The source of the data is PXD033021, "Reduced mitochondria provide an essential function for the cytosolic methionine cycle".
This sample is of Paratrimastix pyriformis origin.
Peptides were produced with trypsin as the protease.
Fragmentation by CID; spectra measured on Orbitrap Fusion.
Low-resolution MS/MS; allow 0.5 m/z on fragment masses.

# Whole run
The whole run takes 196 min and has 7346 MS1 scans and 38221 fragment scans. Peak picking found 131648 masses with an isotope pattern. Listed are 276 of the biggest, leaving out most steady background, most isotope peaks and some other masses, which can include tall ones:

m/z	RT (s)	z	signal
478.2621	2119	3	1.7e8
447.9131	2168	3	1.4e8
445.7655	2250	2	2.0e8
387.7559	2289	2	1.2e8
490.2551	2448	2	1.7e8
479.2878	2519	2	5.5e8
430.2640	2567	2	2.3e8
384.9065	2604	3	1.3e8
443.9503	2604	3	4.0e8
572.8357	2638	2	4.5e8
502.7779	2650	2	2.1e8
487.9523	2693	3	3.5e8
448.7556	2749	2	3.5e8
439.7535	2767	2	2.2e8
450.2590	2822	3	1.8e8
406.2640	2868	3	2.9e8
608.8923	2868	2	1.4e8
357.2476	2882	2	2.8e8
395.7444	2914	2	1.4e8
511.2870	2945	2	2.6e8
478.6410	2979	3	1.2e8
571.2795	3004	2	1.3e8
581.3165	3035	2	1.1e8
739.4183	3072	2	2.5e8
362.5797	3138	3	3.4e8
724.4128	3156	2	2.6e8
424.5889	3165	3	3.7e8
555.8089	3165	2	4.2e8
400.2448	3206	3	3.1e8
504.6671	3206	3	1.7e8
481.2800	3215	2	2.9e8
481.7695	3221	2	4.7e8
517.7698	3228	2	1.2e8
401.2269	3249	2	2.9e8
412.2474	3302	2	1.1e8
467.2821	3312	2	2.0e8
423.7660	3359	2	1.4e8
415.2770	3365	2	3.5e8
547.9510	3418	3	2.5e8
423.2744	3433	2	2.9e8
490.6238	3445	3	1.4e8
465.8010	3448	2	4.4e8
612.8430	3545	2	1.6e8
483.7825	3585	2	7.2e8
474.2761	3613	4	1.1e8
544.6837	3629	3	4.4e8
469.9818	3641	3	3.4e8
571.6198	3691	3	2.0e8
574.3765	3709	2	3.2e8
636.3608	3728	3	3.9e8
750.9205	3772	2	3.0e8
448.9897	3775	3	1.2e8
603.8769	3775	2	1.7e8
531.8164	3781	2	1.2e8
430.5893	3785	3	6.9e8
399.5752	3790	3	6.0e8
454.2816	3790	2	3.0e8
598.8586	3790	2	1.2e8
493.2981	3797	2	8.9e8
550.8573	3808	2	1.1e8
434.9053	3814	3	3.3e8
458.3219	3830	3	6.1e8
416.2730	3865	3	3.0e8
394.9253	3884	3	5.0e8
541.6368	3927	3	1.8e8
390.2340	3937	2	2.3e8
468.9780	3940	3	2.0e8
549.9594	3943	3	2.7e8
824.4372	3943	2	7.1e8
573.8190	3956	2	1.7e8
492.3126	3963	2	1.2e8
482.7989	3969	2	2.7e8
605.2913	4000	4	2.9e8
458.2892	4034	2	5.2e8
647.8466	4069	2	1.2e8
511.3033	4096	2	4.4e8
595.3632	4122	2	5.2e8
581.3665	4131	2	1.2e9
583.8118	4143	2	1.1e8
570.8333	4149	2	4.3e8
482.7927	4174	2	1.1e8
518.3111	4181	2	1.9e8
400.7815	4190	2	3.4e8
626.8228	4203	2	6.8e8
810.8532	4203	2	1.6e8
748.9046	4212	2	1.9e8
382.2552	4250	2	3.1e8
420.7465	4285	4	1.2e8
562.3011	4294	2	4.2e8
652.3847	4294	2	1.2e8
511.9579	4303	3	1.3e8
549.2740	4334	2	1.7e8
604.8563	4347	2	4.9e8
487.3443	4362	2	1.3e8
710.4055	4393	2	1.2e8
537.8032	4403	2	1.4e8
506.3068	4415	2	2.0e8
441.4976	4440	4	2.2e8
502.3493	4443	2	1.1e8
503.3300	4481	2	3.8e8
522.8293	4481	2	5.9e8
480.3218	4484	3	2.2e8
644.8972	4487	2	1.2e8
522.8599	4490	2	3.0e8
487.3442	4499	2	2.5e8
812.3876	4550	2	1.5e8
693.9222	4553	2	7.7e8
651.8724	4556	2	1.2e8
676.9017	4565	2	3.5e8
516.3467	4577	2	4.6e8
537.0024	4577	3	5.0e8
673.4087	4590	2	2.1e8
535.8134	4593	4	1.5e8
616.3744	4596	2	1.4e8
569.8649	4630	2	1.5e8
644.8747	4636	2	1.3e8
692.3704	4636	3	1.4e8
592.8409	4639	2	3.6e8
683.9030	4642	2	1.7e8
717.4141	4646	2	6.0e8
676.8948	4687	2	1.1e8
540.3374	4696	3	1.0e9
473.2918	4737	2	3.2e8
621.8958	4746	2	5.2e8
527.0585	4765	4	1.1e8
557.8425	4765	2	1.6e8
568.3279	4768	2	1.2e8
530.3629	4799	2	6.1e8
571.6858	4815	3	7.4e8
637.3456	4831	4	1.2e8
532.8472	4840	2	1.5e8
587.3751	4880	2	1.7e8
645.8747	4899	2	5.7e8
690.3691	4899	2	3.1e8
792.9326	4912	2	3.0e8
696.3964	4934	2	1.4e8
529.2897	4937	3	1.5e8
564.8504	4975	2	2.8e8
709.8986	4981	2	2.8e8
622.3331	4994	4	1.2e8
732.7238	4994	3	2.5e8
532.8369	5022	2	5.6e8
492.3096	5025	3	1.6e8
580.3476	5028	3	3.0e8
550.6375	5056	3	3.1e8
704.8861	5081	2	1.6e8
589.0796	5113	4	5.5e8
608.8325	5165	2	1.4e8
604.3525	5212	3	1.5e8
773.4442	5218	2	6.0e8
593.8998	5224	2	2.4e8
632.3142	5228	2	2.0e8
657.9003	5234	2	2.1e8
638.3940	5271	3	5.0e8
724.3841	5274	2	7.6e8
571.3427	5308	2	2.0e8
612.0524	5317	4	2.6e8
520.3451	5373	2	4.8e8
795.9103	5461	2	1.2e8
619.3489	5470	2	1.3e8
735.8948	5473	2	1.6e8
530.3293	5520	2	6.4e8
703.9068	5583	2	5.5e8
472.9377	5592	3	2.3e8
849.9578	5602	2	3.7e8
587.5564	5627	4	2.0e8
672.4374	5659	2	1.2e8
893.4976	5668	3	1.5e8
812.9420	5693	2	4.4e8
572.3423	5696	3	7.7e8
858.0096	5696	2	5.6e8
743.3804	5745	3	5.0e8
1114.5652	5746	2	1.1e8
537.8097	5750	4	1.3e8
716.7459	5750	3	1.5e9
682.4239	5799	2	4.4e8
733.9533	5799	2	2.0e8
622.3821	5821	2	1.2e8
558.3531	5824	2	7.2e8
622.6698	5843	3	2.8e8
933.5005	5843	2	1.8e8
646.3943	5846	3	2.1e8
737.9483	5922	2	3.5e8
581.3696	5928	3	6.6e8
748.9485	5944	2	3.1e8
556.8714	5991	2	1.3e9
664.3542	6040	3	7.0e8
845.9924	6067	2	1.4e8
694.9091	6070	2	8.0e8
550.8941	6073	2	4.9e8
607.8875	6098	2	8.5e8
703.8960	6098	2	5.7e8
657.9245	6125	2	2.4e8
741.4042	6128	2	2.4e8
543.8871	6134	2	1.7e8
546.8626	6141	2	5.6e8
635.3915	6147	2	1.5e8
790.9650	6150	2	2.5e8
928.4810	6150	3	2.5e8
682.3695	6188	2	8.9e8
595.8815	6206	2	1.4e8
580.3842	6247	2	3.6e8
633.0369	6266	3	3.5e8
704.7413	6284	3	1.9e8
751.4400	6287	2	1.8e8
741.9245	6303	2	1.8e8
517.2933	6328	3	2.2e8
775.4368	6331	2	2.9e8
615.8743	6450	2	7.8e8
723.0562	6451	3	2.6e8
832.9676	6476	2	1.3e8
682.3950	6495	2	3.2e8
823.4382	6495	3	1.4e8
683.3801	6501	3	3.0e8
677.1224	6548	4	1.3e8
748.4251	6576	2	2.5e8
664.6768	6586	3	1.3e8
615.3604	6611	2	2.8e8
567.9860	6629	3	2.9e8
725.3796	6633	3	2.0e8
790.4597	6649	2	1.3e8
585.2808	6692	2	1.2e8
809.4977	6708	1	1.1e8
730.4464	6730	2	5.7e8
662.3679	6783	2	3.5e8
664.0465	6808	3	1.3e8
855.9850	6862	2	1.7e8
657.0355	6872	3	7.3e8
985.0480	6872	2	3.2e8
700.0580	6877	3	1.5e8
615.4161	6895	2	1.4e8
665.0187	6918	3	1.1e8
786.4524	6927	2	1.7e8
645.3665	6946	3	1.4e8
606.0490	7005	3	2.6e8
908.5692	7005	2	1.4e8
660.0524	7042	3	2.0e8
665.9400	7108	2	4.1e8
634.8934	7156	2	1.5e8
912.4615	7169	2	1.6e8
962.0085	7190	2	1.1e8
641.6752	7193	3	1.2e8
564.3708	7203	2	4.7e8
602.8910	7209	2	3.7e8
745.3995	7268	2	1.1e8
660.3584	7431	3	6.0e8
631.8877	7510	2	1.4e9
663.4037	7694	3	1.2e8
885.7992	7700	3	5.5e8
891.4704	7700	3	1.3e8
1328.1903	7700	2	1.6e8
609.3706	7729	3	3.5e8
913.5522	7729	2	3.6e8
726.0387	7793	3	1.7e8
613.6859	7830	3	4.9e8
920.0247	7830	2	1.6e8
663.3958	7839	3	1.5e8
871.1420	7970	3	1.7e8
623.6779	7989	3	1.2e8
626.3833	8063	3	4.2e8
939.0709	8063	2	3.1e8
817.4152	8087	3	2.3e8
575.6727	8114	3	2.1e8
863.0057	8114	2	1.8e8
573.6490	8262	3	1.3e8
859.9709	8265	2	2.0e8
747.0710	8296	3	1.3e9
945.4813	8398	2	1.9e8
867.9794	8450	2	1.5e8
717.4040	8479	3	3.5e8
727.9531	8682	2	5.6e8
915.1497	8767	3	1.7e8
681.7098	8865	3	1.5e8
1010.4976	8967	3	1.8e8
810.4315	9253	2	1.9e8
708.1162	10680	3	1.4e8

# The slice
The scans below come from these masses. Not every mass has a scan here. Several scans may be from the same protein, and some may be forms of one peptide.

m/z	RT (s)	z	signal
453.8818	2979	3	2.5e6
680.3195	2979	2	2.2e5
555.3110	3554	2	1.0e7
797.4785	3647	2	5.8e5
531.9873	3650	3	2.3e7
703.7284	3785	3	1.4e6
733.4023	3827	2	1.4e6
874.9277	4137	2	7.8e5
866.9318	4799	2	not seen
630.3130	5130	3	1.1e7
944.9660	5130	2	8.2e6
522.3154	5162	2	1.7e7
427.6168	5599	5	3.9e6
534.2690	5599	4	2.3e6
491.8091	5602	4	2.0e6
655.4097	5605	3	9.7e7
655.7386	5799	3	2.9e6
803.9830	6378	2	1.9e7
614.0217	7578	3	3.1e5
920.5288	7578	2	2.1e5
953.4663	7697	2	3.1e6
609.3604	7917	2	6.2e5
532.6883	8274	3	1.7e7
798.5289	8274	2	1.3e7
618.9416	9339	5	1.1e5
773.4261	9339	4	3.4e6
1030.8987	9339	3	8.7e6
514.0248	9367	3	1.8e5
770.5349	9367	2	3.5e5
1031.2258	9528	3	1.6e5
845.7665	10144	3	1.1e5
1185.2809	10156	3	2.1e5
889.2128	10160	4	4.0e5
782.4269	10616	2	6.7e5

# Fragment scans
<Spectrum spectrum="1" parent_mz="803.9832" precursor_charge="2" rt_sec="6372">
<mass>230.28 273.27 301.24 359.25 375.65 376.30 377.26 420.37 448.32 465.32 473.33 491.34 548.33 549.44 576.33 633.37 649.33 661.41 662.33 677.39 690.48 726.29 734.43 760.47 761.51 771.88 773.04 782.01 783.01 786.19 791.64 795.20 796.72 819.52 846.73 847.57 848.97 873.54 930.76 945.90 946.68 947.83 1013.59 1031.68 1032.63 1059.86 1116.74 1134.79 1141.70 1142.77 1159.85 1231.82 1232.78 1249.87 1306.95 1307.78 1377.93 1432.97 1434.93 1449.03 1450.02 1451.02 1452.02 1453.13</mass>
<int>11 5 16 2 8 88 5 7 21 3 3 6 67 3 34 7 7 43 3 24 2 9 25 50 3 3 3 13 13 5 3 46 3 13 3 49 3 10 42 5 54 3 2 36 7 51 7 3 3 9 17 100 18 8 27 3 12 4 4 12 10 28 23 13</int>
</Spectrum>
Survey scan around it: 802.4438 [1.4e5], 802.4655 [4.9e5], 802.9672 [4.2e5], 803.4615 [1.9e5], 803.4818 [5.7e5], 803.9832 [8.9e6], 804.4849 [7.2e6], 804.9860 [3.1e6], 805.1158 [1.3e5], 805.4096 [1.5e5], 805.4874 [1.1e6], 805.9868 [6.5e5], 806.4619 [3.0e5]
Peaks accounted for: 1231.82 (b(10)) | 376.30 (y(1)) | 548.33 (y(3) or a(3)) | 946.68 (b(7)) | 1059.86 (b(8)) | 760.47 (y(5)) | 847.57 (b(6)) | 795.20 (precursor-H2O^2+) | 661.41 (y(4)) | 930.76 (y(7)) | 1031.68 (y(8)) | 576.33 (b(3)) | 1306.95 (y(10)) | 734.43 (b(5)) | 677.39 (b(4)) | 448.32 (b(2)) | 1232.78 (b(10) iso1) | 1159.85 (y(9)) | 301.24 (b(1)) | 819.52 (a(6)) | 873.54 (y(6)) | 1142.77 (y(9)-NH3) | 1116.74 (b(9)) | 420.37 (a(2)) | 1032.63 (y(8) iso1) | 649.33 (a(4)) | 491.34 (y(2)) | 273.27 (a(1)) | 377.26 (y(1) iso1) | 1307.78 (y(10) iso1) | 761.51 (y(5) iso1) | 473.33 (y(2)-H2O) | 662.33 (y(4) iso1) | 1141.70 (y(9)-H2O) | 947.83 (b(7) iso1) | 1013.59 (y(8)-H2O) | 359.25 (y(1)-NH3)
Assignment: (tmt)-AFQTGIVIGDK(tmt) 0.99
Protein: Profilin (PAPYR_7063, A0ABQ8UHU8)

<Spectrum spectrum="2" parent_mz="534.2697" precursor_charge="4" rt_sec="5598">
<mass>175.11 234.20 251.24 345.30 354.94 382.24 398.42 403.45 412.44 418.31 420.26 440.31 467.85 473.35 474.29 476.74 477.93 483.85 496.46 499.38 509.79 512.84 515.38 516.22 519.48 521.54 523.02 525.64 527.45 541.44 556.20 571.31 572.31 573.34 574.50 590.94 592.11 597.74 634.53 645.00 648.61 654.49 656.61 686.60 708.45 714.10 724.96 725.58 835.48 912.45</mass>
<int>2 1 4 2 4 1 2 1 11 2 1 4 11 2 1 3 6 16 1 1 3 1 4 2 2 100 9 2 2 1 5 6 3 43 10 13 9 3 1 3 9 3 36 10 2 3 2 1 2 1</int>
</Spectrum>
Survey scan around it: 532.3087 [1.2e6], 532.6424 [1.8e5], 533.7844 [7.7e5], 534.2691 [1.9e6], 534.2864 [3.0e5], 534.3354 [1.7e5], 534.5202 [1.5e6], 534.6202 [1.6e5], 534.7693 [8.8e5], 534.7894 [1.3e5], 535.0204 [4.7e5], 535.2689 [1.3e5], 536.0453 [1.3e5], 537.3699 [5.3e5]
Peaks accounted for: 521.54 (y(12)^3+) | 573.34 (b(3)) | 656.61 (y(10)^2+) | 483.85 (y(11)^3+) | 590.94 (y(9)^2+) | 412.44 (b(5)^2+) | 686.60 (b(4)) | 574.50 (b(3) iso1) | 648.61 (b(9)^2+) | 571.31 (y(4)) | 354.94 (y(5)^2+) | 476.74 (y(7)^2+) | 572.31 (y(4) iso1) | 714.10 (b(10)^2+) | 708.45 (y(5)) | 345.30 (b(1))
Assignment: (tmt)-DLDLHMVEIMHMQHR 0.99
Protein: T-complex protein 1 subunit zeta 2 (PAPYR_10494, A0ABQ8U8P9)

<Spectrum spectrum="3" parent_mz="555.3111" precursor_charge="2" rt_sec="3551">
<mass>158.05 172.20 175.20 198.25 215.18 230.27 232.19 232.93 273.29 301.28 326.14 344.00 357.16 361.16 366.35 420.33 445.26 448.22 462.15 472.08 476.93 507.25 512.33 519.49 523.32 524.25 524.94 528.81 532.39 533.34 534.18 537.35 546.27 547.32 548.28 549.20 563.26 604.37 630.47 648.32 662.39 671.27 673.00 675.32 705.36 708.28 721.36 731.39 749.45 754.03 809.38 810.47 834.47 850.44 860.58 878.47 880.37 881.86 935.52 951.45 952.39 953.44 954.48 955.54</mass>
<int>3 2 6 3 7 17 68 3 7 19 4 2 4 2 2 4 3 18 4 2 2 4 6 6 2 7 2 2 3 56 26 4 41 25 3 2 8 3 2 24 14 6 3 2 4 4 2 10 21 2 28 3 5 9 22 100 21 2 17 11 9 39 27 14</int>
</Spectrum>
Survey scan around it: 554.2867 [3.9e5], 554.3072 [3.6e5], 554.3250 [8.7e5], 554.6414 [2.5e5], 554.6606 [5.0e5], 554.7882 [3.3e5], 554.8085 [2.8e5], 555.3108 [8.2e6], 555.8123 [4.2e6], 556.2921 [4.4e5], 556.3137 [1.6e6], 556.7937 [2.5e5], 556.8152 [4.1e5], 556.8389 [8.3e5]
Peaks accounted for: 878.47 (b(6)) | 232.19 (y(2)) | 546.27 (precursor-H2O^2+) | 809.38 (y(7)) | 547.32 (b(3)) | 648.32 (b(4)) | 749.45 (b(5)) | 301.28 (b(1)) | 448.22 (b(2)) | 935.52 (b(7)) | 662.39 (y(6)) | 731.39 (b(5)-H2O) | 850.44 (a(6)) | 563.26 (y(5)) | 215.18 (y(2)-NH3) | 175.20 (y(1)) | 462.15 (y(4)) | 420.33 (a(2)) | 810.47 (y(7) iso1) | 158.05 (y(1)-NH3) | 445.26 (y(4)-NH3) | 548.28 (b(3) iso1) | 630.47 (b(4)-H2O) | 361.16 (y(3))
Assignment: (tmt)-AFVTTEGR 0.99
Protein: 6-phosphogluconate dehydrogenase, decarboxylating (PAPYR_3116, A0ABQ8UR16)

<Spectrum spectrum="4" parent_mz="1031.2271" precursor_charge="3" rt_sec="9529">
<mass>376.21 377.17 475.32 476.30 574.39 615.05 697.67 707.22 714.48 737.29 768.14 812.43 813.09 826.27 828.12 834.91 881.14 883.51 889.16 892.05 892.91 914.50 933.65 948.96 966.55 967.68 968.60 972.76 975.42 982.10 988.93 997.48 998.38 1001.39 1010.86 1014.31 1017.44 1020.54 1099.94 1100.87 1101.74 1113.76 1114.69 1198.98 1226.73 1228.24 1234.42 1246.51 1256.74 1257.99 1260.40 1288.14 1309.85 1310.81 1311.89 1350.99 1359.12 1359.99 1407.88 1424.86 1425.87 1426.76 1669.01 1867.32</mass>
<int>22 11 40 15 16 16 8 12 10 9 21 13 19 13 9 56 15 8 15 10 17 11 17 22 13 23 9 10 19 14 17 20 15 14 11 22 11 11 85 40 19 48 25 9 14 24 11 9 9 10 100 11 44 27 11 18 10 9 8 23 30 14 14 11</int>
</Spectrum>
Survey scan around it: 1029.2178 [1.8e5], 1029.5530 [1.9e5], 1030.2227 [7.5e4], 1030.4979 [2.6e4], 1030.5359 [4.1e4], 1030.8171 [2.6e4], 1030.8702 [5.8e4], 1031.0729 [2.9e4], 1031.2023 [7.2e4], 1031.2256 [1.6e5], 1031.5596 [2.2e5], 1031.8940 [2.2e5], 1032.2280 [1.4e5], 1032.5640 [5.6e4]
Peaks accounted for: 1099.94 (b(9)) | 834.91 (y(13)^2+) | 1113.76 (y(7)) | 1309.85 (b(11)) | 1100.87 (b(9) iso1) | 475.32 (y(2)) | 1310.81 (b(11) iso1) | 1114.69 (y(7) iso1) | 1424.86 (b(12)) | 376.21 (y(1)) | 948.96 (y(15)^2+) | 997.48 (y(16)^2+) | 933.65 (b(17)^2+) | 574.39 (y(3)) | 476.30 (y(2) iso1) | 889.16 (b(16)-H2O^2+) | 1226.73 (y(8)) | 812.43 (b(6)) | 966.55 (y(6)) | 1359.12 (b(24)^2+) | 892.05 (y(14)^2+)
Assignment: (tmt)-VGLDVVTGEPIDPQ(deam)SGAIFDNYVVK(tmt) 0.80
Protein: T-complex protein 1 subunit zeta 2 (PAPYR_10494, A0ABQ8U8P9), if the peptide is right

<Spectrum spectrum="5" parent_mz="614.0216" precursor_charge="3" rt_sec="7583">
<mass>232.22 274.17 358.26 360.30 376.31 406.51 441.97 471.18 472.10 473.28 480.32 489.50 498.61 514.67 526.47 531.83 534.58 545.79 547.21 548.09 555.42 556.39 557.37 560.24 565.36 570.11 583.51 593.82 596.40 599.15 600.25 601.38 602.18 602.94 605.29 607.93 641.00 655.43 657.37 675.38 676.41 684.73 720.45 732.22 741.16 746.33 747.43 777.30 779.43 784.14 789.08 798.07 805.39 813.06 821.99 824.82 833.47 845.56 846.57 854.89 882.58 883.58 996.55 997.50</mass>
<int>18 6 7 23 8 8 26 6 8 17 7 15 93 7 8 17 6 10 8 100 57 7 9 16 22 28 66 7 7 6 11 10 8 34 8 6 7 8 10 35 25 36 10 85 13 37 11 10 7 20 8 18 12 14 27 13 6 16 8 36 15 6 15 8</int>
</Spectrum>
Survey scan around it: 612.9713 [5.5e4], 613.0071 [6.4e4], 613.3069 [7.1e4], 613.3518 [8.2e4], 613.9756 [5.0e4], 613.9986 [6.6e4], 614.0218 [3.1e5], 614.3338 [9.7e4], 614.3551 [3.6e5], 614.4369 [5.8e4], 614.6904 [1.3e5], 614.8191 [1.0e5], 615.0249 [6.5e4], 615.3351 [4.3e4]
Peaks accounted for: 548.09 (b(9)^2+) | 498.61 (b(8)^2+) | 732.22 (b(13)-H2O^2+) | 583.51 (b(10)^2+) | 746.33 (y(7)) | 684.73 (b(12)^2+) | 675.38 (y(6)) | 360.30 (y(3)) | 232.22 (y(2)) | 473.28 (y(4)) | 845.56 (y(8)) | 560.24 (y(5)) | 882.58 (b(7)) | 489.50 (b(8)-H2O^2+) | 741.16 (b(13)^2+) | 805.39 (b(14)^2+) | 747.43 (y(7) iso1) | 657.37 (y(6)-H2O) | 655.43 (b(4)) | 846.57 (y(8) iso1) | 358.26 (b(1)) | 883.58 (b(7) iso1) | 833.47 (b(15)^2+)
Assignment: (tmt)-QPSIVGALVADSIQGR 0.99
Protein: Cell surface glycoprotein (PAPYR_836, A0ABQ8UUL5)

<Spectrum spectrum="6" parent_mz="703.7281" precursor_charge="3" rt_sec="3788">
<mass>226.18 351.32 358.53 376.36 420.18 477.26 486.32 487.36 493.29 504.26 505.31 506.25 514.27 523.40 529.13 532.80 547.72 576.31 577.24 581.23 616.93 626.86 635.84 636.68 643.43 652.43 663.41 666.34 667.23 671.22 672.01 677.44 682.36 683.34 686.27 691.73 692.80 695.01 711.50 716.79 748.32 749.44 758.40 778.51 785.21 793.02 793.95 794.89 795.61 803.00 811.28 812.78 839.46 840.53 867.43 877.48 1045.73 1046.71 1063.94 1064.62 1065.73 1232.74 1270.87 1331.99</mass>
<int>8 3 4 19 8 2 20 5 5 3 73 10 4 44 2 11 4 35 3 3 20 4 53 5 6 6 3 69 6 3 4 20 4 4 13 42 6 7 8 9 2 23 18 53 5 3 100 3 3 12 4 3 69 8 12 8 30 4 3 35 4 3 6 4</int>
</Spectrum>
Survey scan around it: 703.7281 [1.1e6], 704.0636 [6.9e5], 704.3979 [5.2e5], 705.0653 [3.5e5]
Peaks accounted for: 793.95 (b(13)-H2O^2+) | 505.31 (y(2)) | 839.46 (b(5)) | 666.34 (b(10)^2+) | 635.84 (y(10)^2+) | 778.51 (y(5)) | 523.40 (y(8)^2+) | 1064.62 (b(7)) | 576.31 (y(3)) | 1045.73 (y(8)) | 486.32 (b(2)) | 677.44 (y(4)) | 616.93 (b(9)^2+) | 376.36 (y(1)) | 758.40 (b(12)-H2O^2+) | 867.43 (b(14)^2+ or y(14)-H2O^2+) | 803.00 (b(13)^2+) | 532.80 (b(7)^2+) | 506.25 (y(2) iso1) | 716.79 (b(11)^2+) | 877.48 (y(6)) | 840.53 (b(5) iso1) | 711.50 (b(4)) | 1270.87 (y(10)) | 626.86 (y(10)-H2O^2+) | 1046.71 (y(8) iso1) | 1065.73 (b(7) iso1) | 812.78 (y(13)^2+) | 577.24 (y(3) iso1) | 1232.74 (b(9))
Assignment: (tmt)-QQPQQPQPAVTTAEK(tmt) 0.99
Protein: Uncharacterized protein (PAPYR_3305, A0ABQ8UM96)

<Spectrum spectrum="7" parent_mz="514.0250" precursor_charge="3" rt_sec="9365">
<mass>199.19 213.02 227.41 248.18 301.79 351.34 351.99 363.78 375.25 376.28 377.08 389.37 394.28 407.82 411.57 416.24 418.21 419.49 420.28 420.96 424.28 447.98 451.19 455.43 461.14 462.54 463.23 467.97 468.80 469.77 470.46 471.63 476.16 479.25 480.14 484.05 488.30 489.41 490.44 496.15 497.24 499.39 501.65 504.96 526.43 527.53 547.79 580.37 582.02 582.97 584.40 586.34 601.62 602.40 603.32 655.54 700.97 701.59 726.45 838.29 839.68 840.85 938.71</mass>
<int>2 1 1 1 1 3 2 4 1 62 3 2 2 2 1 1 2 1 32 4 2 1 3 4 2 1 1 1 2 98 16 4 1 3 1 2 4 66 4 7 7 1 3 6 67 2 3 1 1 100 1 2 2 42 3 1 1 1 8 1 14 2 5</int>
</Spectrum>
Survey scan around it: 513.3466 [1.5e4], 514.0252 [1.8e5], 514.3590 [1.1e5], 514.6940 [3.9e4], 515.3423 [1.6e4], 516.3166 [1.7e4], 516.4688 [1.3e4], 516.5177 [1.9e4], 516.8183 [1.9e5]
Peaks accounted for: 582.97 (b(10)^2+) | 469.77 (b(8)^2+) | 526.43 (b(9)^2+) | 489.41 (y(2)) | 376.28 (y(1)) | 602.40 (y(3)) | 420.28 (b(7)^2+) | 839.68 (b(7)) | 726.45 (b(6)) | 938.71 (b(8)) | 363.78 (b(6)^2+) | 490.44 (y(2) iso1) | 351.34 (y(4)^2+) | 603.32 (y(3) iso1) | 840.85 (b(7) iso1)
Assignment: (tmt)-AALLGALVLIK(tmt) 0.99
Protein: a variant or close relative of Uncharacterized protein (PAPYR_3305, A0ABQ8UM96)

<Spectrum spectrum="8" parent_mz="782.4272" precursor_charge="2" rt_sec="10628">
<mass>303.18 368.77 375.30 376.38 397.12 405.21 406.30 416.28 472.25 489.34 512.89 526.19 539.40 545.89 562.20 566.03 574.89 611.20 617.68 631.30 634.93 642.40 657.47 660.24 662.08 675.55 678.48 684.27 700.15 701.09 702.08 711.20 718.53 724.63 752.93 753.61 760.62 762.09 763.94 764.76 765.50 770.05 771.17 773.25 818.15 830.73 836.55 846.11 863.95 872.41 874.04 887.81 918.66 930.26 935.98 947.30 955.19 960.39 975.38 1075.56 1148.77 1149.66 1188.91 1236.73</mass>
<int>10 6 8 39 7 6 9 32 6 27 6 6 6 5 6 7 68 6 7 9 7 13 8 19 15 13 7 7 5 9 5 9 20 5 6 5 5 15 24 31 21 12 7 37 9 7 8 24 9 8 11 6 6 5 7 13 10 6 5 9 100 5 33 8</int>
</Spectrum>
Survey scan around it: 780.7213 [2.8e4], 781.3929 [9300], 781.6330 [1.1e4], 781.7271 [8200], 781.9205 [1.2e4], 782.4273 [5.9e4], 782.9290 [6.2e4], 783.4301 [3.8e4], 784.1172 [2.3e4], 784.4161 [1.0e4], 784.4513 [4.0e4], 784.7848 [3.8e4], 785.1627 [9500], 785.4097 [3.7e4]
Peaks accounted for: 1148.77 (y(7)) | 574.89 (y(7)^2+) | 376.38 (y(1)) | 773.25 (precursor-H2O^2+) | 416.28 (b(3)) | 489.34 (y(2)) | 718.53 (y(4)) | 660.24 (b(5)) | 642.40 (b(5)-H2O) | 303.18 (b(2)) | 1075.56 (b(8)) | 1149.66 (y(7) iso1)
Assignment: (ac)-MEIPFWTQIK(tmt) 0.99
Protein: Cell surface glycoprotein (PAPYR_836, A0ABQ8UUL5)

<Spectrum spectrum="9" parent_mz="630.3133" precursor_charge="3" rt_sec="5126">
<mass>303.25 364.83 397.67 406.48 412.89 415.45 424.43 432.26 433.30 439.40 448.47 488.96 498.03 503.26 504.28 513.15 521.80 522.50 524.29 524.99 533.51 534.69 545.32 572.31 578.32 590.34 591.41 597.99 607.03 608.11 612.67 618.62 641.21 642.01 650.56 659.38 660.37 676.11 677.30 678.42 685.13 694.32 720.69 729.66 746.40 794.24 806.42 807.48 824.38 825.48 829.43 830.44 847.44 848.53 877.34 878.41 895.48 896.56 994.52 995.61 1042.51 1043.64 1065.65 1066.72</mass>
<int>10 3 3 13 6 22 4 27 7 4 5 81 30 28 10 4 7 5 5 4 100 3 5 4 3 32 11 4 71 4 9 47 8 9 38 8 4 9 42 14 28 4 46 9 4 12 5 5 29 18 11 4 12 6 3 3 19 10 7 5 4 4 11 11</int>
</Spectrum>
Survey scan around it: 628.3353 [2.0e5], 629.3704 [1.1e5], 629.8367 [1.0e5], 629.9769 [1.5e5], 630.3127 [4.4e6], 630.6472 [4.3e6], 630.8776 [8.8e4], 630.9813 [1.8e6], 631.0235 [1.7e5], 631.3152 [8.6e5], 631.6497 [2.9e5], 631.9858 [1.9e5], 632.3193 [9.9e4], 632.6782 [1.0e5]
Peaks accounted for: 533.51 (b(8)^2+) | 488.96 (b(7)-H2O^2+) | 607.03 (b(9)^2+) | 720.69 (b(12)-H2O^2+) | 677.30 (y(6)) | 650.56 (b(10)^2+) | 590.34 (y(5)) | 498.03 (b(7)^2+) | 824.38 (y(7)) | 503.26 (y(4)) | 685.13 (b(11)-H2O^2+) | 432.26 (y(3)) | 895.48 (y(8)) | 825.48 (y(7) iso1) | 678.42 (y(6) iso1) | 794.24 (b(13)^2+) | 847.44 (b(6)) | 591.41 (y(5) iso1) | 1065.65 (b(8)) | 829.43 (b(6)-H2O) | 896.56 (y(8) iso1) | 303.25 (y(2)) | 504.28 (y(4) iso1) | 729.66 (b(12)^2+) | 659.38 (b(4)) | 521.80 (y(9)^2+) | 994.52 (b(7)) | 433.30 (y(3) iso1) | 412.89 (y(7)^2+) | 848.53 (b(6) iso1) | 995.61 (b(7) iso1) | 448.47 (y(8)^2+) | 524.29 (b(8)-H2O^2+) | 806.42 (y(7)-H2O) | 545.32 (b(3)) | 1042.51 (y(9)) | 746.40 (b(5))
Assignment: (tmt)-SEVNSTFAFSSAEQR 0.99
Protein: T-complex protein 1 subunit zeta 2 (PAPYR_10494, A0ABQ8U8P9)

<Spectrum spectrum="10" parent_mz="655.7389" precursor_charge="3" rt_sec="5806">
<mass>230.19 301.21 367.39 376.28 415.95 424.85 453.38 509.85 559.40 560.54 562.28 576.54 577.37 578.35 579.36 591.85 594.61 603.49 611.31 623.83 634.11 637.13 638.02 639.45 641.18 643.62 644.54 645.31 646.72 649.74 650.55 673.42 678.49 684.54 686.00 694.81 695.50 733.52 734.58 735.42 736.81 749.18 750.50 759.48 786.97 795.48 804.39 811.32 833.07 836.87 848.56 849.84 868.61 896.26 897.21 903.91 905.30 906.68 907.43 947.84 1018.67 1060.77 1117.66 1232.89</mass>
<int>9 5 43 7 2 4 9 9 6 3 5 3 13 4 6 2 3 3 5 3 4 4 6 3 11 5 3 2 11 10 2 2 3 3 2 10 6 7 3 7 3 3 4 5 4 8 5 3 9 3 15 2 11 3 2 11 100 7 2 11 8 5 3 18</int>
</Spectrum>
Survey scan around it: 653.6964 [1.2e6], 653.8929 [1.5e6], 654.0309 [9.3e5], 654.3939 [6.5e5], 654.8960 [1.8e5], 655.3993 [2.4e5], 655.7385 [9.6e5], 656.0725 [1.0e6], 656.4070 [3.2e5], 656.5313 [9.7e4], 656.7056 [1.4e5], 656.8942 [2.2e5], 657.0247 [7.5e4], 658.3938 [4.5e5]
Peaks accounted for: 367.39 (y(2)^2+) | 1232.89 (b(10)) | 848.56 (y(3)) | 577.37 (b(3)) | 694.81 (y(9)^2+) | 649.74 (precursor-H2O^3+) | 509.85 (y(5)^2+) | 833.07 (y(11)^2+) | 453.38 (y(4)^2+) | 1018.67 (y(5)) | 795.48 (b(11)^2+) | 735.42 (b(5)) | 733.52 (y(2)) | 376.28 (y(1)) | 759.48 (y(10)^2+) | 1060.77 (b(8)) | 301.21 (b(1)) | 578.35 (b(3) iso1) | 734.58 (y(2) iso1) | 678.49 (b(4))
Assignment: (tmt)-AFQ(deam)TGIVIGDK(tmt)K(tmt) 0.98
Protein: Profilin (PAPYR_7063, A0ABQ8UHU8)

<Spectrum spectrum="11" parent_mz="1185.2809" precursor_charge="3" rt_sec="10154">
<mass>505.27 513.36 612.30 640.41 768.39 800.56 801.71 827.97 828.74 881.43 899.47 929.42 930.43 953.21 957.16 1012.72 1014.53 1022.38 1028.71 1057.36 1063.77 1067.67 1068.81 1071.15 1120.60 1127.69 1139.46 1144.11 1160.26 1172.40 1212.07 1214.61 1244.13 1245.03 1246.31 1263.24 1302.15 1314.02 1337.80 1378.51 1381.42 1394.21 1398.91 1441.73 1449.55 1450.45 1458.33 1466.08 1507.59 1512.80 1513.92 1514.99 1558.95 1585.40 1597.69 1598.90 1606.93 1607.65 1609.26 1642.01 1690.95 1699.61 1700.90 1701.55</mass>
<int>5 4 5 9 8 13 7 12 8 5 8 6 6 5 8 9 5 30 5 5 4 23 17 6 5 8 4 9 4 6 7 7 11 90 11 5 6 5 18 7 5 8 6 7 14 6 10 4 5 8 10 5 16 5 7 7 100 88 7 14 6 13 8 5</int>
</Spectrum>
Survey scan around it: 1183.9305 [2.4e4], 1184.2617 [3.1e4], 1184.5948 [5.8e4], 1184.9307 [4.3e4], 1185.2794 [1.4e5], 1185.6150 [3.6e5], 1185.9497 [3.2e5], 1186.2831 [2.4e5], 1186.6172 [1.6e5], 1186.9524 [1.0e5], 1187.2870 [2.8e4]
Peaks accounted for: 1067.67 (b(8)) | 1068.81 (b(8) iso1) | 1642.01 (b(13)) | 800.56 (y(8)) | 827.97 (y(15)^2+) | 1244.13 (y(22)^2+) | 640.41 (b(4)) | 1012.72 (y(18)-H2O^2+) | 768.39 (b(5)) | 1127.69 (y(11)) | 1512.80 (b(12)) | 957.16 (y(17)^2+) | 801.71 (y(8) iso1) | 1120.60 (b(9)-H2O)
Assignment: (tmt)-LPTVQIADAMQDEEERELEVVESSLPAAVR 0.90
Protein: Transmembrane 9 superfamily member (PAPYR_9107, A0ABQ8U9B9)

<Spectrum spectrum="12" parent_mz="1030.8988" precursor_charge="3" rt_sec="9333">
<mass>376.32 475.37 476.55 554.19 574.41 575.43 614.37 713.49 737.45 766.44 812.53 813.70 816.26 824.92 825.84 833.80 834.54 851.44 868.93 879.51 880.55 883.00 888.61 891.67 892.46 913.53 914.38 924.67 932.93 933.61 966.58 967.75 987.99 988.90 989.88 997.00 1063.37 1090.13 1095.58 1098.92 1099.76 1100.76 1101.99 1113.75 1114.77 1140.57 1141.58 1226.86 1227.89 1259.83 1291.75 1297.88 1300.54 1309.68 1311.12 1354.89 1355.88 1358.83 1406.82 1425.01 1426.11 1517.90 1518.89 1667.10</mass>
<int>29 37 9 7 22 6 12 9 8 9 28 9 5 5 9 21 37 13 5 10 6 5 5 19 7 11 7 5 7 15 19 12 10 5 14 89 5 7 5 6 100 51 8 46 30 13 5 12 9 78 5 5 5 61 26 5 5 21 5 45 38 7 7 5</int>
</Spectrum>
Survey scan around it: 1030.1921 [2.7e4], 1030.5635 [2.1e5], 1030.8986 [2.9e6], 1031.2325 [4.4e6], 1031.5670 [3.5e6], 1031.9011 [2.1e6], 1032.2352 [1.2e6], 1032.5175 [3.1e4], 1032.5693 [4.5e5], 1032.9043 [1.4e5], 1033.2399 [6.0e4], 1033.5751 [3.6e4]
Peaks accounted for: 1099.76 (b(9)) | 997.00 (y(16)^2+) | 1309.68 (b(11)) | 1100.76 (b(9) iso1) | 1113.75 (y(7)) | 1425.01 (b(12)) | 1426.11 (b(12) iso1) | 475.37 (y(2)) | 1114.77 (y(7) iso1) | 376.32 (y(1)) | 812.53 (b(6)) | 574.41 (y(3)) | 833.80 (y(13)^2+) | 966.58 (y(6)) | 891.67 (y(14)^2+) | 989.88 (b(18)^2+) | 1140.57 (y(19)^2+) | 851.44 (y(5)) | 967.75 (y(6) iso1) | 1226.86 (y(8)) | 614.37 (b(4)) | 913.53 (b(7)) | 987.99 (y(16)-H2O^2+ or y(16)-NH3^2+) | 476.55 (y(2) iso1) | 1227.89 (y(8) iso1) | 713.49 (b(5)) | 825.84 (b(14)^2+) | 813.70 (b(6) iso1) | 737.45 (y(4)) | 932.93 (b(17)^2+) | 914.38 (b(7) iso1) | 575.43 (y(3) iso1) | 1406.82 (b(12)-H2O) | 888.61 (b(16)-H2O^2+) | 1063.37 (b(19)^2+) | 1355.88 (y(10) iso1) | 1297.88 (y(9)) | 1354.89 (y(10)) | 1291.75 (b(11)-H2O) | 1095.58 (y(7)-H2O) | 1667.10 (y(13)) | 868.93 (b(15)^2+)
Assignment: (tmt)-VGLDVVTGEPIDPQSGAIFDNYVVK(tmt) 0.99
Protein: T-complex protein 1 subunit zeta 2 (PAPYR_10494, A0ABQ8U8P9)

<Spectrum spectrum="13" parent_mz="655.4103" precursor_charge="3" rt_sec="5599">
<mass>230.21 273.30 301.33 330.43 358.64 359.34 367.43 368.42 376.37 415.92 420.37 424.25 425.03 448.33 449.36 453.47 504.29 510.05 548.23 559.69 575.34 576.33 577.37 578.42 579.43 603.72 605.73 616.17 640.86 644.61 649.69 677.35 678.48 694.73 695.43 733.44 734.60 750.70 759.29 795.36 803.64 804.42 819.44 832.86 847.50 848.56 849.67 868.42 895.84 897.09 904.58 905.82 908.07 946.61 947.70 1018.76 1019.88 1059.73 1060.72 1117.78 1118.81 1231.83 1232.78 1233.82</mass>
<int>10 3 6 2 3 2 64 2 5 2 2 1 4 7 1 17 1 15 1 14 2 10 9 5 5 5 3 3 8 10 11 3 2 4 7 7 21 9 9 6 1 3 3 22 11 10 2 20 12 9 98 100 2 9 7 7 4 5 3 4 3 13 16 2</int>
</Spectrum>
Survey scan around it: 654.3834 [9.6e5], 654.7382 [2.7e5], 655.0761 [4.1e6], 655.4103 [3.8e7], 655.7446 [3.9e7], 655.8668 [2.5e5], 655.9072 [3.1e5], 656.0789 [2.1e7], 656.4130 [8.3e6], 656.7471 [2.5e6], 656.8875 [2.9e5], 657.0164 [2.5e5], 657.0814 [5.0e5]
Compared with scan 10, this peptide measures about 0.99 Da lighter. Recurring here: that scan's y(1), y(2), y(2)^2+, y(4)^2+, y(5), y(5)^2+, y(10)^2+ and y(11)^2+.
Peaks accounted for: 905.82 (y(4)) | 367.43 (y(2)^2+) | 832.86 (y(11)^2+) | 734.60 (b(5)) | 453.47 (y(4)^2+) | 510.05 (y(5)^2+) | 559.69 (y(6)^2+) | 1231.83 (b(10)) | 649.69 (precursor-H2O^3+) | 847.50 (b(6)) | 576.33 (b(3)) | 644.61 (y(8)^2+) | 946.61 (b(7)) | 759.29 (y(10)^2+) | 448.33 (b(2)) | 947.70 (b(7) iso1) | 733.44 (y(2)) | 1018.76 (y(5)) | 795.36 (b(11)^2+) | 301.33 (b(1)) | 1059.73 (b(8)) | 376.37 (y(1)) | 1019.88 (y(5) iso1) | 1117.78 (y(6)) | 1060.72 (b(8) iso1) | 616.17 (y(7)^2+) | 273.30 (a(1)) | 677.35 (b(4)) | 1118.81 (y(6) iso1) | 678.48 (b(4) iso1) | 449.36 (b(2) iso1)
Assignment: (tmt)-AFQTGIVIGDK(tmt)K(tmt) 0.99
Protein: Profilin (PAPYR_7063, A0ABQ8UHU8)

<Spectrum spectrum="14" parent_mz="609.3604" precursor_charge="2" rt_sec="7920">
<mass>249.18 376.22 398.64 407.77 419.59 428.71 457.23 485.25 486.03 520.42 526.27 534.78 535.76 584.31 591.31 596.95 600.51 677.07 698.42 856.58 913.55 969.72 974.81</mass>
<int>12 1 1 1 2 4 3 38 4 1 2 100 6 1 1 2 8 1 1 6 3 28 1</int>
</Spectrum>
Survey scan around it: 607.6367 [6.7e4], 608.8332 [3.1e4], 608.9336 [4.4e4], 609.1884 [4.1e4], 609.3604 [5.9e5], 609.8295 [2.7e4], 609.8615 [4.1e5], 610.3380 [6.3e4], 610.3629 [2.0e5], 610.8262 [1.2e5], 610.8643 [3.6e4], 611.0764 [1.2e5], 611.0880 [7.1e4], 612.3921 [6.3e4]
Peaks accounted for: 969.72 (b(7)) | 249.18 (y(2)) | 600.51 (precursor-H2O^2+) | 856.58 (b(6))
Assignment: (tmt)-QILNSAIVM 0.99
Protein: T-complex protein 1 subunit zeta 2 (PAPYR_10494, A0ABQ8U8P9)

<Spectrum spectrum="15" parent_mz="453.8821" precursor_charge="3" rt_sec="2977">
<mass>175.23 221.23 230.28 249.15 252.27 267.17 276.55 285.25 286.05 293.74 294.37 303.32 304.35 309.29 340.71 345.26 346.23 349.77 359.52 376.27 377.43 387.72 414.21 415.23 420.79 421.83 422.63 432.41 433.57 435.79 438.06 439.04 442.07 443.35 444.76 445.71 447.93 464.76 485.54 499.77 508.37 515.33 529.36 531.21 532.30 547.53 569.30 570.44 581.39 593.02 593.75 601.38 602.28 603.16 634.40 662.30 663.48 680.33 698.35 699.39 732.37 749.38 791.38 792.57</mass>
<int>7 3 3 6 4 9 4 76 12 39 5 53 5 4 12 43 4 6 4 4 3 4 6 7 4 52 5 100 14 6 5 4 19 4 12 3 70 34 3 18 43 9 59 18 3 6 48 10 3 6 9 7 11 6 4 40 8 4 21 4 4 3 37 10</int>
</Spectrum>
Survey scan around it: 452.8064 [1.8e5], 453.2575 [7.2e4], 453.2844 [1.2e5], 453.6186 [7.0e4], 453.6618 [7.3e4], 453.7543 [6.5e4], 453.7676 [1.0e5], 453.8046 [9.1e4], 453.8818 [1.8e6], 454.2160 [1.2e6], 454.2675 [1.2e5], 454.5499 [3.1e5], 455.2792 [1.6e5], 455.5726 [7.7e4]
Peaks accounted for: 432.41 (y(3)) | 285.25 (y(4)^2+) | 447.93 (precursor-H2O^3+) | 529.36 (b(6)^2+) | 303.32 (y(2)) | 569.30 (y(4)) | 345.26 (b(1)) | 508.37 (y(7)^2+) | 662.30 (b(3)) | 791.38 (b(4)) | 464.76 (b(5)^2+) | 698.35 (y(5)) | 531.21 (b(2)) | 433.57 (y(3) iso1) | 340.71 (y(5)-H2O^2+) | 792.57 (b(4) iso1) | 570.44 (y(4) iso1) | 593.75 (b(7)^2+) | 663.48 (b(3) iso1) | 175.23 (y(1)) | 349.77 (y(5)^2+) | 414.21 (y(3)-H2O) | 634.40 (a(3)) | 699.39 (y(5) iso1) | 532.30 (b(2) iso1)
Assignment: (tmt)-DWMEHEQR 0.99
Protein: Transmembrane 9 superfamily member (PAPYR_9107, A0ABQ8U9B9)

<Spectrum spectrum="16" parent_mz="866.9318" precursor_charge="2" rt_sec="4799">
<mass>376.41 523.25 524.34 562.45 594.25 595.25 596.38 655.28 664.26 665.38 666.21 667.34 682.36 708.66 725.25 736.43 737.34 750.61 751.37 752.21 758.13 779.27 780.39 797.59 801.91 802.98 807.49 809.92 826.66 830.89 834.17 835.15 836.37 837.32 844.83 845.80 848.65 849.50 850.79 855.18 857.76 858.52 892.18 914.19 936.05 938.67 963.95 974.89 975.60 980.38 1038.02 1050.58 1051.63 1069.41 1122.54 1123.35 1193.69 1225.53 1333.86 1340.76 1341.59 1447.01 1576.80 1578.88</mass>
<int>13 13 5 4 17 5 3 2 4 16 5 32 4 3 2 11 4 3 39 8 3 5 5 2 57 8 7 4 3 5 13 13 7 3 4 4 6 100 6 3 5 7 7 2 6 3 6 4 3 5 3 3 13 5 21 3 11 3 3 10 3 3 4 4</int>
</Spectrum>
Peaks accounted for: 665.38 (b(4)-NH3) | 1051.63 (y(10)) | 1340.76 (y(13)) | 666.21 (b(4)-NH3 iso1) | 664.26 (b(4)-H2O) | 682.36 (b(4)) | 1341.59 (y(13) iso1) | 1225.53 (b(10))
Assignment: (tmt)-YMASTAENGALYGR 0.90
Protein: Profilin (PAPYR_7063, A0ABQ8UHU8)

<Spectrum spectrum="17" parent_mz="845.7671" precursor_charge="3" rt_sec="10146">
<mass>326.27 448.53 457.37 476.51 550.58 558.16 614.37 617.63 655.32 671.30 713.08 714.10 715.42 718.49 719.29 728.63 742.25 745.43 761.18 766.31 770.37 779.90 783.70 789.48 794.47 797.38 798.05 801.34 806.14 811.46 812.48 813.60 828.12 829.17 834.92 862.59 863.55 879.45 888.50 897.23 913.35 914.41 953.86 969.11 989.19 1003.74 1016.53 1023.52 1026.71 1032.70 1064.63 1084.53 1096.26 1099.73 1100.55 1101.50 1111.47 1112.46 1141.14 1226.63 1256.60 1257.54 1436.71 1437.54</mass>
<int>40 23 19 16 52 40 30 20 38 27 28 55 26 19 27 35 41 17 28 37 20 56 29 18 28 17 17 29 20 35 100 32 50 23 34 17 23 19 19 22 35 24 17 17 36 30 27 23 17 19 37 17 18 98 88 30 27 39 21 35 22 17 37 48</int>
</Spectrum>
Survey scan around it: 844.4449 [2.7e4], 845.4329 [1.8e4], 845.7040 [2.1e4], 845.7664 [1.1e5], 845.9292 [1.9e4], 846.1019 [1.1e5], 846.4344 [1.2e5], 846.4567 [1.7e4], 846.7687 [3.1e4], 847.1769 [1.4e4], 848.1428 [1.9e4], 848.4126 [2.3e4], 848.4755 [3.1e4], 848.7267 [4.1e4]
Compared with scan 12, the neutral mass is about 555.40 Da lighter. Shared peaks include that scan's b(4), b(6), b(7) and b(9). Moved by the same mass, divided by the ion's charge: that scan's b(17)^2+ to 655.32 (b(11)^2+ here), y(7) to 558.16 (y(4) here), y(8) to 671.30 (y(5) here), y(9) to 742.25 (y(6) here), y(13) to 1111.47 (y(10) here).
Peaks accounted for: 812.48 (b(6)) | 1099.73 (b(9)) | 742.25 (y(6)) | 558.16 (y(4)) | 655.32 (b(11)^2+) | 1436.71 (y(13)) | 1226.63 (y(11)) | 913.35 (b(7)) | 813.60 (b(6) iso1) | 614.37 (b(4)) | 713.08 (b(12)^2+) | 794.47 (b(6)-H2O) | 1111.47 (y(10)) | 671.30 (y(5)) | 914.41 (b(7) iso1) | 888.50 (b(16)-H2O^2+)
Assignment: (tmt)-VGLDVVTGEPIDPQSGAIFDNY 0.90
Protein: T-complex protein 1 subunit zeta 2 (PAPYR_10494, A0ABQ8U8P9)

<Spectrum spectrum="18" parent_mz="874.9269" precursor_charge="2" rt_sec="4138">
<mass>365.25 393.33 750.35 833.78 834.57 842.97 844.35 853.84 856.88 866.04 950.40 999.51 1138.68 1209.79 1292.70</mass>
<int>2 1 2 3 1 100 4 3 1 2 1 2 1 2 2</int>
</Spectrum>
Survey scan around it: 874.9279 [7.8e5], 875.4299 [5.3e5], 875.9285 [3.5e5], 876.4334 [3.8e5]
Peaks accounted for: 866.04 (precursor-H2O^2+) | 999.51 (b(7)) | 750.35 (y(7)) | 365.25 (a(1)) | 393.33 (b(1))
Assignment: (tmt)-YM(ox)ASTAENGALYGR 0.90
Protein: Profilin (PAPYR_7063, A0ABQ8UHU8)

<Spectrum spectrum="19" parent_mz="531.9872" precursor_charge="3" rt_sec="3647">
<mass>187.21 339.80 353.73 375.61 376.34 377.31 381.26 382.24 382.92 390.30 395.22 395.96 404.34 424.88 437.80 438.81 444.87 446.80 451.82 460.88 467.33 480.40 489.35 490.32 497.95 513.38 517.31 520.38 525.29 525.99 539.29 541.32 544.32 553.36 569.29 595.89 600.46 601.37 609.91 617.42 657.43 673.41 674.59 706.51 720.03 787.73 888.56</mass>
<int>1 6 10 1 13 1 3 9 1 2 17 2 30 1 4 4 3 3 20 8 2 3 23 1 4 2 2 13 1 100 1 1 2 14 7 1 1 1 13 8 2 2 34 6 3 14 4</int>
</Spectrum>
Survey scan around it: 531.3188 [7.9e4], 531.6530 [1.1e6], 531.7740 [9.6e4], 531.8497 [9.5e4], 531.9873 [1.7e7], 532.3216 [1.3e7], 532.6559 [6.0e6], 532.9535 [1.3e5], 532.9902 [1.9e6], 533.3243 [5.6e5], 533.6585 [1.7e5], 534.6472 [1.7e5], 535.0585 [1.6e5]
Peaks accounted for: 525.99 (precursor-H2O^3+) | 674.59 (y(4)) | 404.34 (b(6)^2+) | 489.35 (y(2) or b(8)^2+) | 451.82 (b(7)-H2O^2+) | 395.22 (b(6)-H2O^2+) | 553.36 (b(9)^2+) | 787.73 (y(5)) | 376.34 (y(1)) | 609.91 (b(10)^2+) | 353.73 (b(5)^2+) | 460.88 (b(7)^2+) | 617.42 (y(3)) | 569.29 (b(4)) | 706.51 (b(5)) | 888.56 (y(6)) | 444.87 (y(6)^2+) | 544.32 (b(9)-H2O^2+) | 377.31 (y(1) iso1)
Assignment: (tmt)-GPNAHTIGQLK(tmt) 0.99
Protein: T-complex protein 1 subunit zeta 2 (PAPYR_10494, A0ABQ8U8P9)

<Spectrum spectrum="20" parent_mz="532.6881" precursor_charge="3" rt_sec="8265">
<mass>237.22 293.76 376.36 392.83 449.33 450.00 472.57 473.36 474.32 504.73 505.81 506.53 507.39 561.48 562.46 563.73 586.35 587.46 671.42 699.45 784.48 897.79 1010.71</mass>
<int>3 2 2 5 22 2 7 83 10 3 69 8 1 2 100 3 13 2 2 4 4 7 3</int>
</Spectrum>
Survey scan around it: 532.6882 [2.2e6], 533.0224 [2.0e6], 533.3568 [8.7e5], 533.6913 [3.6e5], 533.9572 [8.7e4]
Peaks accounted for: 562.46 (b(9)^2+) | 473.36 (y(2)) | 505.81 (b(8)^2+) | 449.33 (b(7)^2+) | 586.35 (y(3)) | 474.32 (y(2) iso1) | 392.83 (b(6)^2+) | 784.48 (b(6)) | 699.45 (y(4)) | 563.73 (y(8)^2+) | 1010.71 (b(8)) | 237.22 (y(2)^2+) | 671.42 (b(5)) | 376.36 (y(1)) | 587.46 (y(3) iso1)
Assignment: (tmt)-AVAEALLIIPK(tmt) 0.99
Protein: T-complex protein 1 subunit zeta 2 (PAPYR_10494, A0ABQ8U8P9)

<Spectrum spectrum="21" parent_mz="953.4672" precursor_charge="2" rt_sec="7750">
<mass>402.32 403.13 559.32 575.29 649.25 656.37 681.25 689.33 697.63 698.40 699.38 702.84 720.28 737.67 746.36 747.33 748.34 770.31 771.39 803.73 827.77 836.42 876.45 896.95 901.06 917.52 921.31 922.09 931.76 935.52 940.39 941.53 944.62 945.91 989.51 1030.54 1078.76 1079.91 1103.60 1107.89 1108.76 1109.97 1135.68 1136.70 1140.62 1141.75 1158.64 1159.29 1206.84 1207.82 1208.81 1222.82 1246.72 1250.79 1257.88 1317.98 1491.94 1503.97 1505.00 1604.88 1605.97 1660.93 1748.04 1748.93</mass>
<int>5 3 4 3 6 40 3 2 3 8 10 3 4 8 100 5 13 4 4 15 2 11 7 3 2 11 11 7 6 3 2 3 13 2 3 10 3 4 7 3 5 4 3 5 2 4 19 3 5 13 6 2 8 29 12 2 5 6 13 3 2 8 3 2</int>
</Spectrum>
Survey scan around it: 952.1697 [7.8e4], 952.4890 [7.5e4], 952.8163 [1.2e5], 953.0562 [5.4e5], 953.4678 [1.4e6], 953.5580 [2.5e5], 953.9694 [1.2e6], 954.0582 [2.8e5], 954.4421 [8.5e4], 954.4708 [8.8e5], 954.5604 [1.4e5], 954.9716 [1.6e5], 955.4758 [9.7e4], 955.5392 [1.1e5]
Peaks accounted for: 746.36 (y(13)^2+) | 656.37 (y(6)) | 1250.79 (b(10)) | 1158.64 (y(10)) | 803.73 (y(7) or y(14)^2+) | 944.62 (precursor-H2O^2+) | 748.34 (b(6)) | 1257.88 (y(11)) | 917.52 (y(8)) | 1030.54 (y(9)) | 1660.93 (b(14)) | 1103.60 (b(9)) | 876.45 (b(7)) | 649.25 (b(5)) | 1491.94 (y(13)) | 1141.75 (y(10)-NH3) | 720.28 (a(6)) | 559.32 (y(5)) | 989.51 (b(8)) | 1140.62 (y(10)-H2O)
Assignment: (ac)-AWDPHVQLNFPPTDAR 0.99
Protein: Profilin (PAPYR_7063, A0ABQ8UHU8)

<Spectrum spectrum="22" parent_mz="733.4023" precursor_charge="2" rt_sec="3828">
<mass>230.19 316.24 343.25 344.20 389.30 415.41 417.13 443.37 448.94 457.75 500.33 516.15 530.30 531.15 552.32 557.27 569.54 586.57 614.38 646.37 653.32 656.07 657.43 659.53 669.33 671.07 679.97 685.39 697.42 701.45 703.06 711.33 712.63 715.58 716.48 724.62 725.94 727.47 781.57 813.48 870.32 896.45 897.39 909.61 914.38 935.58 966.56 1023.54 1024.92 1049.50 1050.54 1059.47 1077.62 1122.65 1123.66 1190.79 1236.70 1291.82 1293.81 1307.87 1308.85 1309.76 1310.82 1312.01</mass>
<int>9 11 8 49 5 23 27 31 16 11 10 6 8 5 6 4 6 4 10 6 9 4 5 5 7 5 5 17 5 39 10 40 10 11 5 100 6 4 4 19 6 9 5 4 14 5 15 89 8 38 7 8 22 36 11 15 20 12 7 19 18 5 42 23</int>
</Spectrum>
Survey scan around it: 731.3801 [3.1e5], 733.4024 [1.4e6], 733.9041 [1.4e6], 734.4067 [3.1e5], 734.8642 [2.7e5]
Peaks accounted for: 724.62 (precursor-H2O^2+) | 1023.54 (y(10)) | 344.20 (b(1)) | 1122.65 (y(11)) | 443.37 (b(2)) | 415.41 (a(2)) | 1077.62 (b(9)) | 813.48 (b(7)) | 685.39 (b(6)) | 966.56 (y(9)) | 1190.79 (b(10)) | 1291.82 (b(11)) | 316.24 (a(1)) | 1123.66 (y(11) iso1) | 500.33 (b(3)) | 614.38 (b(5)) | 896.45 (b(8)-H2O) | 653.32 (y(5)) | 552.32 (y(4)) | 389.30 (y(3)) | 657.43 (a(6)) | 897.39 (b(8)-H2O iso1) | 909.61 (y(8)) | 781.57 (y(6)) | 557.27 (b(4))
Assignment: (tmt)-NVGGGAQTYITR 0.99
Protein: Profilin (PAPYR_7063, A0ABQ8UHU8)

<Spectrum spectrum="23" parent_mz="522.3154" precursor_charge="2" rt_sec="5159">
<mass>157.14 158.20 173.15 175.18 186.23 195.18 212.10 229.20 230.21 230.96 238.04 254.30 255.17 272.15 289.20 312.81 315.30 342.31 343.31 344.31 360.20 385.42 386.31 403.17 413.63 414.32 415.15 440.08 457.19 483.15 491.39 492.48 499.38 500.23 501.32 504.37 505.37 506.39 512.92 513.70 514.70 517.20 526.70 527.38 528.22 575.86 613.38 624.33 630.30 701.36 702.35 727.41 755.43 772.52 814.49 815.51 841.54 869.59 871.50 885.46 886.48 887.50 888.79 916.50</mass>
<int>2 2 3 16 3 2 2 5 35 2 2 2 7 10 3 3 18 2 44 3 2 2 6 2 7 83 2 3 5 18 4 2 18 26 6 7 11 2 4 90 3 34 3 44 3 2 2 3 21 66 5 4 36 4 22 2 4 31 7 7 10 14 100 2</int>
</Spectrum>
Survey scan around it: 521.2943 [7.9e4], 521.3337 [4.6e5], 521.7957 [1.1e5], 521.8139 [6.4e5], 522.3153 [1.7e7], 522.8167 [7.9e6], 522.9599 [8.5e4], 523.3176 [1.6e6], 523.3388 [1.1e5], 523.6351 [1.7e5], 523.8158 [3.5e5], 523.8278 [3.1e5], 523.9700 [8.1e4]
Peaks accounted for: 513.70 (precursor-H2O^2+) | 414.32 (b(2)) | 701.36 (y(6)) | 343.31 (b(1)) | 527.38 (b(3)) | 755.43 (b(5)) | 517.20 (y(4)) | 869.59 (b(6)) | 500.23 (y(4)-NH3) | 630.30 (y(5)) | 499.38 (a(3)) | 315.30 (a(1)) | 175.18 (y(1)) | 272.15 (y(2)-NH3) | 386.31 (a(2)) | 501.32 (y(4)-NH3 iso1) | 702.35 (y(6) iso1) | 841.54 (a(6)) | 624.33 (b(4)) | 528.22 (b(3) iso1) | 289.20 (y(2)) | 613.38 (y(5)-NH3) | 403.17 (y(3)-NH3) | 157.14 (y(1)-H2O) | 415.15 (b(2) iso1)
Assignment: (tmt)-LALPMNR 0.99
Protein: T-complex protein 1 subunit zeta 2 (PAPYR_10494, A0ABQ8U8P9)

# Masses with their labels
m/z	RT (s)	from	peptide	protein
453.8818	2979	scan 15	(tmt)-DWMEHEQR	Transmembrane 9 superfamily member (A0ABQ8U9B9)
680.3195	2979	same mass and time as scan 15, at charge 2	(tmt)-DWMEHEQR	Transmembrane 9 superfamily member (A0ABQ8U9B9)
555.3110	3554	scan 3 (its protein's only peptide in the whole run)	(tmt)-AFVTTEGR	6-phosphogluconate dehydrogenase, decarboxylating (A0ABQ8UR16) (rests on one peptide)
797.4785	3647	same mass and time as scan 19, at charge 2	(tmt)-GPNAHTIGQLK(tmt)	T-complex protein 1 subunit zeta 2 (A0ABQ8U8P9)
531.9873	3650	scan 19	(tmt)-GPNAHTIGQLK(tmt)	T-complex protein 1 subunit zeta 2 (A0ABQ8U8P9)
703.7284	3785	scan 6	(tmt)-QQPQQPQPAVTTAEK(tmt)	Uncharacterized protein (A0ABQ8UM96)
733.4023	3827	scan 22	(tmt)-NVGGGAQTYITR	Profilin (A0ABQ8UHU8)
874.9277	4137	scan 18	(tmt)-YM(ox)ASTAENGALYGR	Profilin (A0ABQ8UHU8)
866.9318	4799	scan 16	(tmt)-YMASTAENGALYGR	Profilin (A0ABQ8UHU8)
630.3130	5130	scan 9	(tmt)-SEVNSTFAFSSAEQR	T-complex protein 1 subunit zeta 2 (A0ABQ8U8P9)
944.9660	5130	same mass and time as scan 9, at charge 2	(tmt)-SEVNSTFAFSSAEQR	T-complex protein 1 subunit zeta 2 (A0ABQ8U8P9)
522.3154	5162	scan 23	(tmt)-LALPMNR	T-complex protein 1 subunit zeta 2 (A0ABQ8U8P9)
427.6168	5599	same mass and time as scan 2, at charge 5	(tmt)-DLDLHMVEIMHMQHR	T-complex protein 1 subunit zeta 2 (A0ABQ8U8P9)
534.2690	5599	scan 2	(tmt)-DLDLHMVEIMHMQHR	T-complex protein 1 subunit zeta 2 (A0ABQ8U8P9)
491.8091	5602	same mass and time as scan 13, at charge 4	(tmt)-AFQTGIVIGDK(tmt)K(tmt)	Profilin (A0ABQ8UHU8)
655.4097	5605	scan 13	(tmt)-AFQTGIVIGDK(tmt)K(tmt)	Profilin (A0ABQ8UHU8)
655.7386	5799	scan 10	(tmt)-AFQ(deam)TGIVIGDK(tmt)K(tmt)	Profilin (A0ABQ8UHU8)
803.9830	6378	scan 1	(tmt)-AFQTGIVIGDK(tmt)	Profilin (A0ABQ8UHU8)
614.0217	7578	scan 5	(tmt)-QPSIVGALVADSIQGR	Cell surface glycoprotein (A0ABQ8UUL5)
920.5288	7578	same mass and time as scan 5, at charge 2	(tmt)-QPSIVGALVADSIQGR	Cell surface glycoprotein (A0ABQ8UUL5)
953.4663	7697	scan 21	(ac)-AWDPHVQLNFPPTDAR	Profilin (A0ABQ8UHU8)
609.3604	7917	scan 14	(tmt)-QILNSAIVM	T-complex protein 1 subunit zeta 2 (A0ABQ8U8P9)
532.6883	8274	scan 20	(tmt)-AVAEALLIIPK(tmt)	T-complex protein 1 subunit zeta 2 (A0ABQ8U8P9)
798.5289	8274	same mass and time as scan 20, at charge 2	(tmt)-AVAEALLIIPK(tmt)	T-complex protein 1 subunit zeta 2 (A0ABQ8U8P9)
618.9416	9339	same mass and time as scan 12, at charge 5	(tmt)-VGLDVVTGEPIDPQSGAIFDNYVVK(tmt)	T-complex protein 1 subunit zeta 2 (A0ABQ8U8P9)
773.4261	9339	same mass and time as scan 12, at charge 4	(tmt)-VGLDVVTGEPIDPQSGAIFDNYVVK(tmt)	T-complex protein 1 subunit zeta 2 (A0ABQ8U8P9)
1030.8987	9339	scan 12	(tmt)-VGLDVVTGEPIDPQSGAIFDNYVVK(tmt)	T-complex protein 1 subunit zeta 2 (A0ABQ8U8P9)
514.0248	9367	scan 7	(tmt)-AALLGALVLIK(tmt)	a variant or close relative of Uncharacterized protein (A0ABQ8UM96)
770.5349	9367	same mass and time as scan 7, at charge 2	(tmt)-AALLGALVLIK(tmt)	a variant or close relative of Uncharacterized protein (A0ABQ8UM96)
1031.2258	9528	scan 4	(tmt)-VGLDVVTGEPIDPQ(deam)SGAIFDNYVVK(tmt) (uncertain)	T-complex protein 1 subunit zeta 2 (A0ABQ8U8P9), if the peptide is right
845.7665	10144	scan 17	(tmt)-VGLDVVTGEPIDPQSGAIFDNY	T-complex protein 1 subunit zeta 2 (A0ABQ8U8P9)
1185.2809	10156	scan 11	(tmt)-LPTVQIADAMQDEEERELEVVESSLPAAVR	Transmembrane 9 superfamily member (A0ABQ8U9B9)
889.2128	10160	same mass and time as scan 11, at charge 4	(tmt)-LPTVQIADAMQDEEERELEVVESSLPAAVR	Transmembrane 9 superfamily member (A0ABQ8U9B9)
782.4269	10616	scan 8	(ac)-MEIPFWTQIK(tmt)	Cell surface glycoprotein (A0ABQ8UUL5)

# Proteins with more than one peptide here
- Scans 1, 10, 13, 16, 18, 21 and 22: 5 peptides of Profilin (PAPYR_7063, A0ABQ8UHU8). These scans cover residues 2-17, 59-70 and 74-99 of its 146 residues.
- Scans 2, 9, 12, 14, 17, 19, 20 and 23: 8 peptides of T-complex protein 1 subunit zeta 2 (PAPYR_10494, A0ABQ8U8P9). These scans cover residues 126-132, 173-187, 230-244, 365-375, 426-436, 463-487 and 489-497 of its 520 residues. Scan 4 may belong here too.
- Scans 5 and 8: 2 peptides of Cell surface glycoprotein (PAPYR_836, A0ABQ8UUL5). These scans cover residues 1-10 and 262-277 of its 371 residues.
- Scans 6 and 7: 2 peptides of Uncharacterized protein (PAPYR_3305, A0ABQ8UM96) or of its close relatives.
- Scans 11 and 15: 2 peptides of Transmembrane 9 superfamily member (PAPYR_9107, A0ABQ8U9B9). These scans cover residues 487-516 and 550-557 of its 804 residues.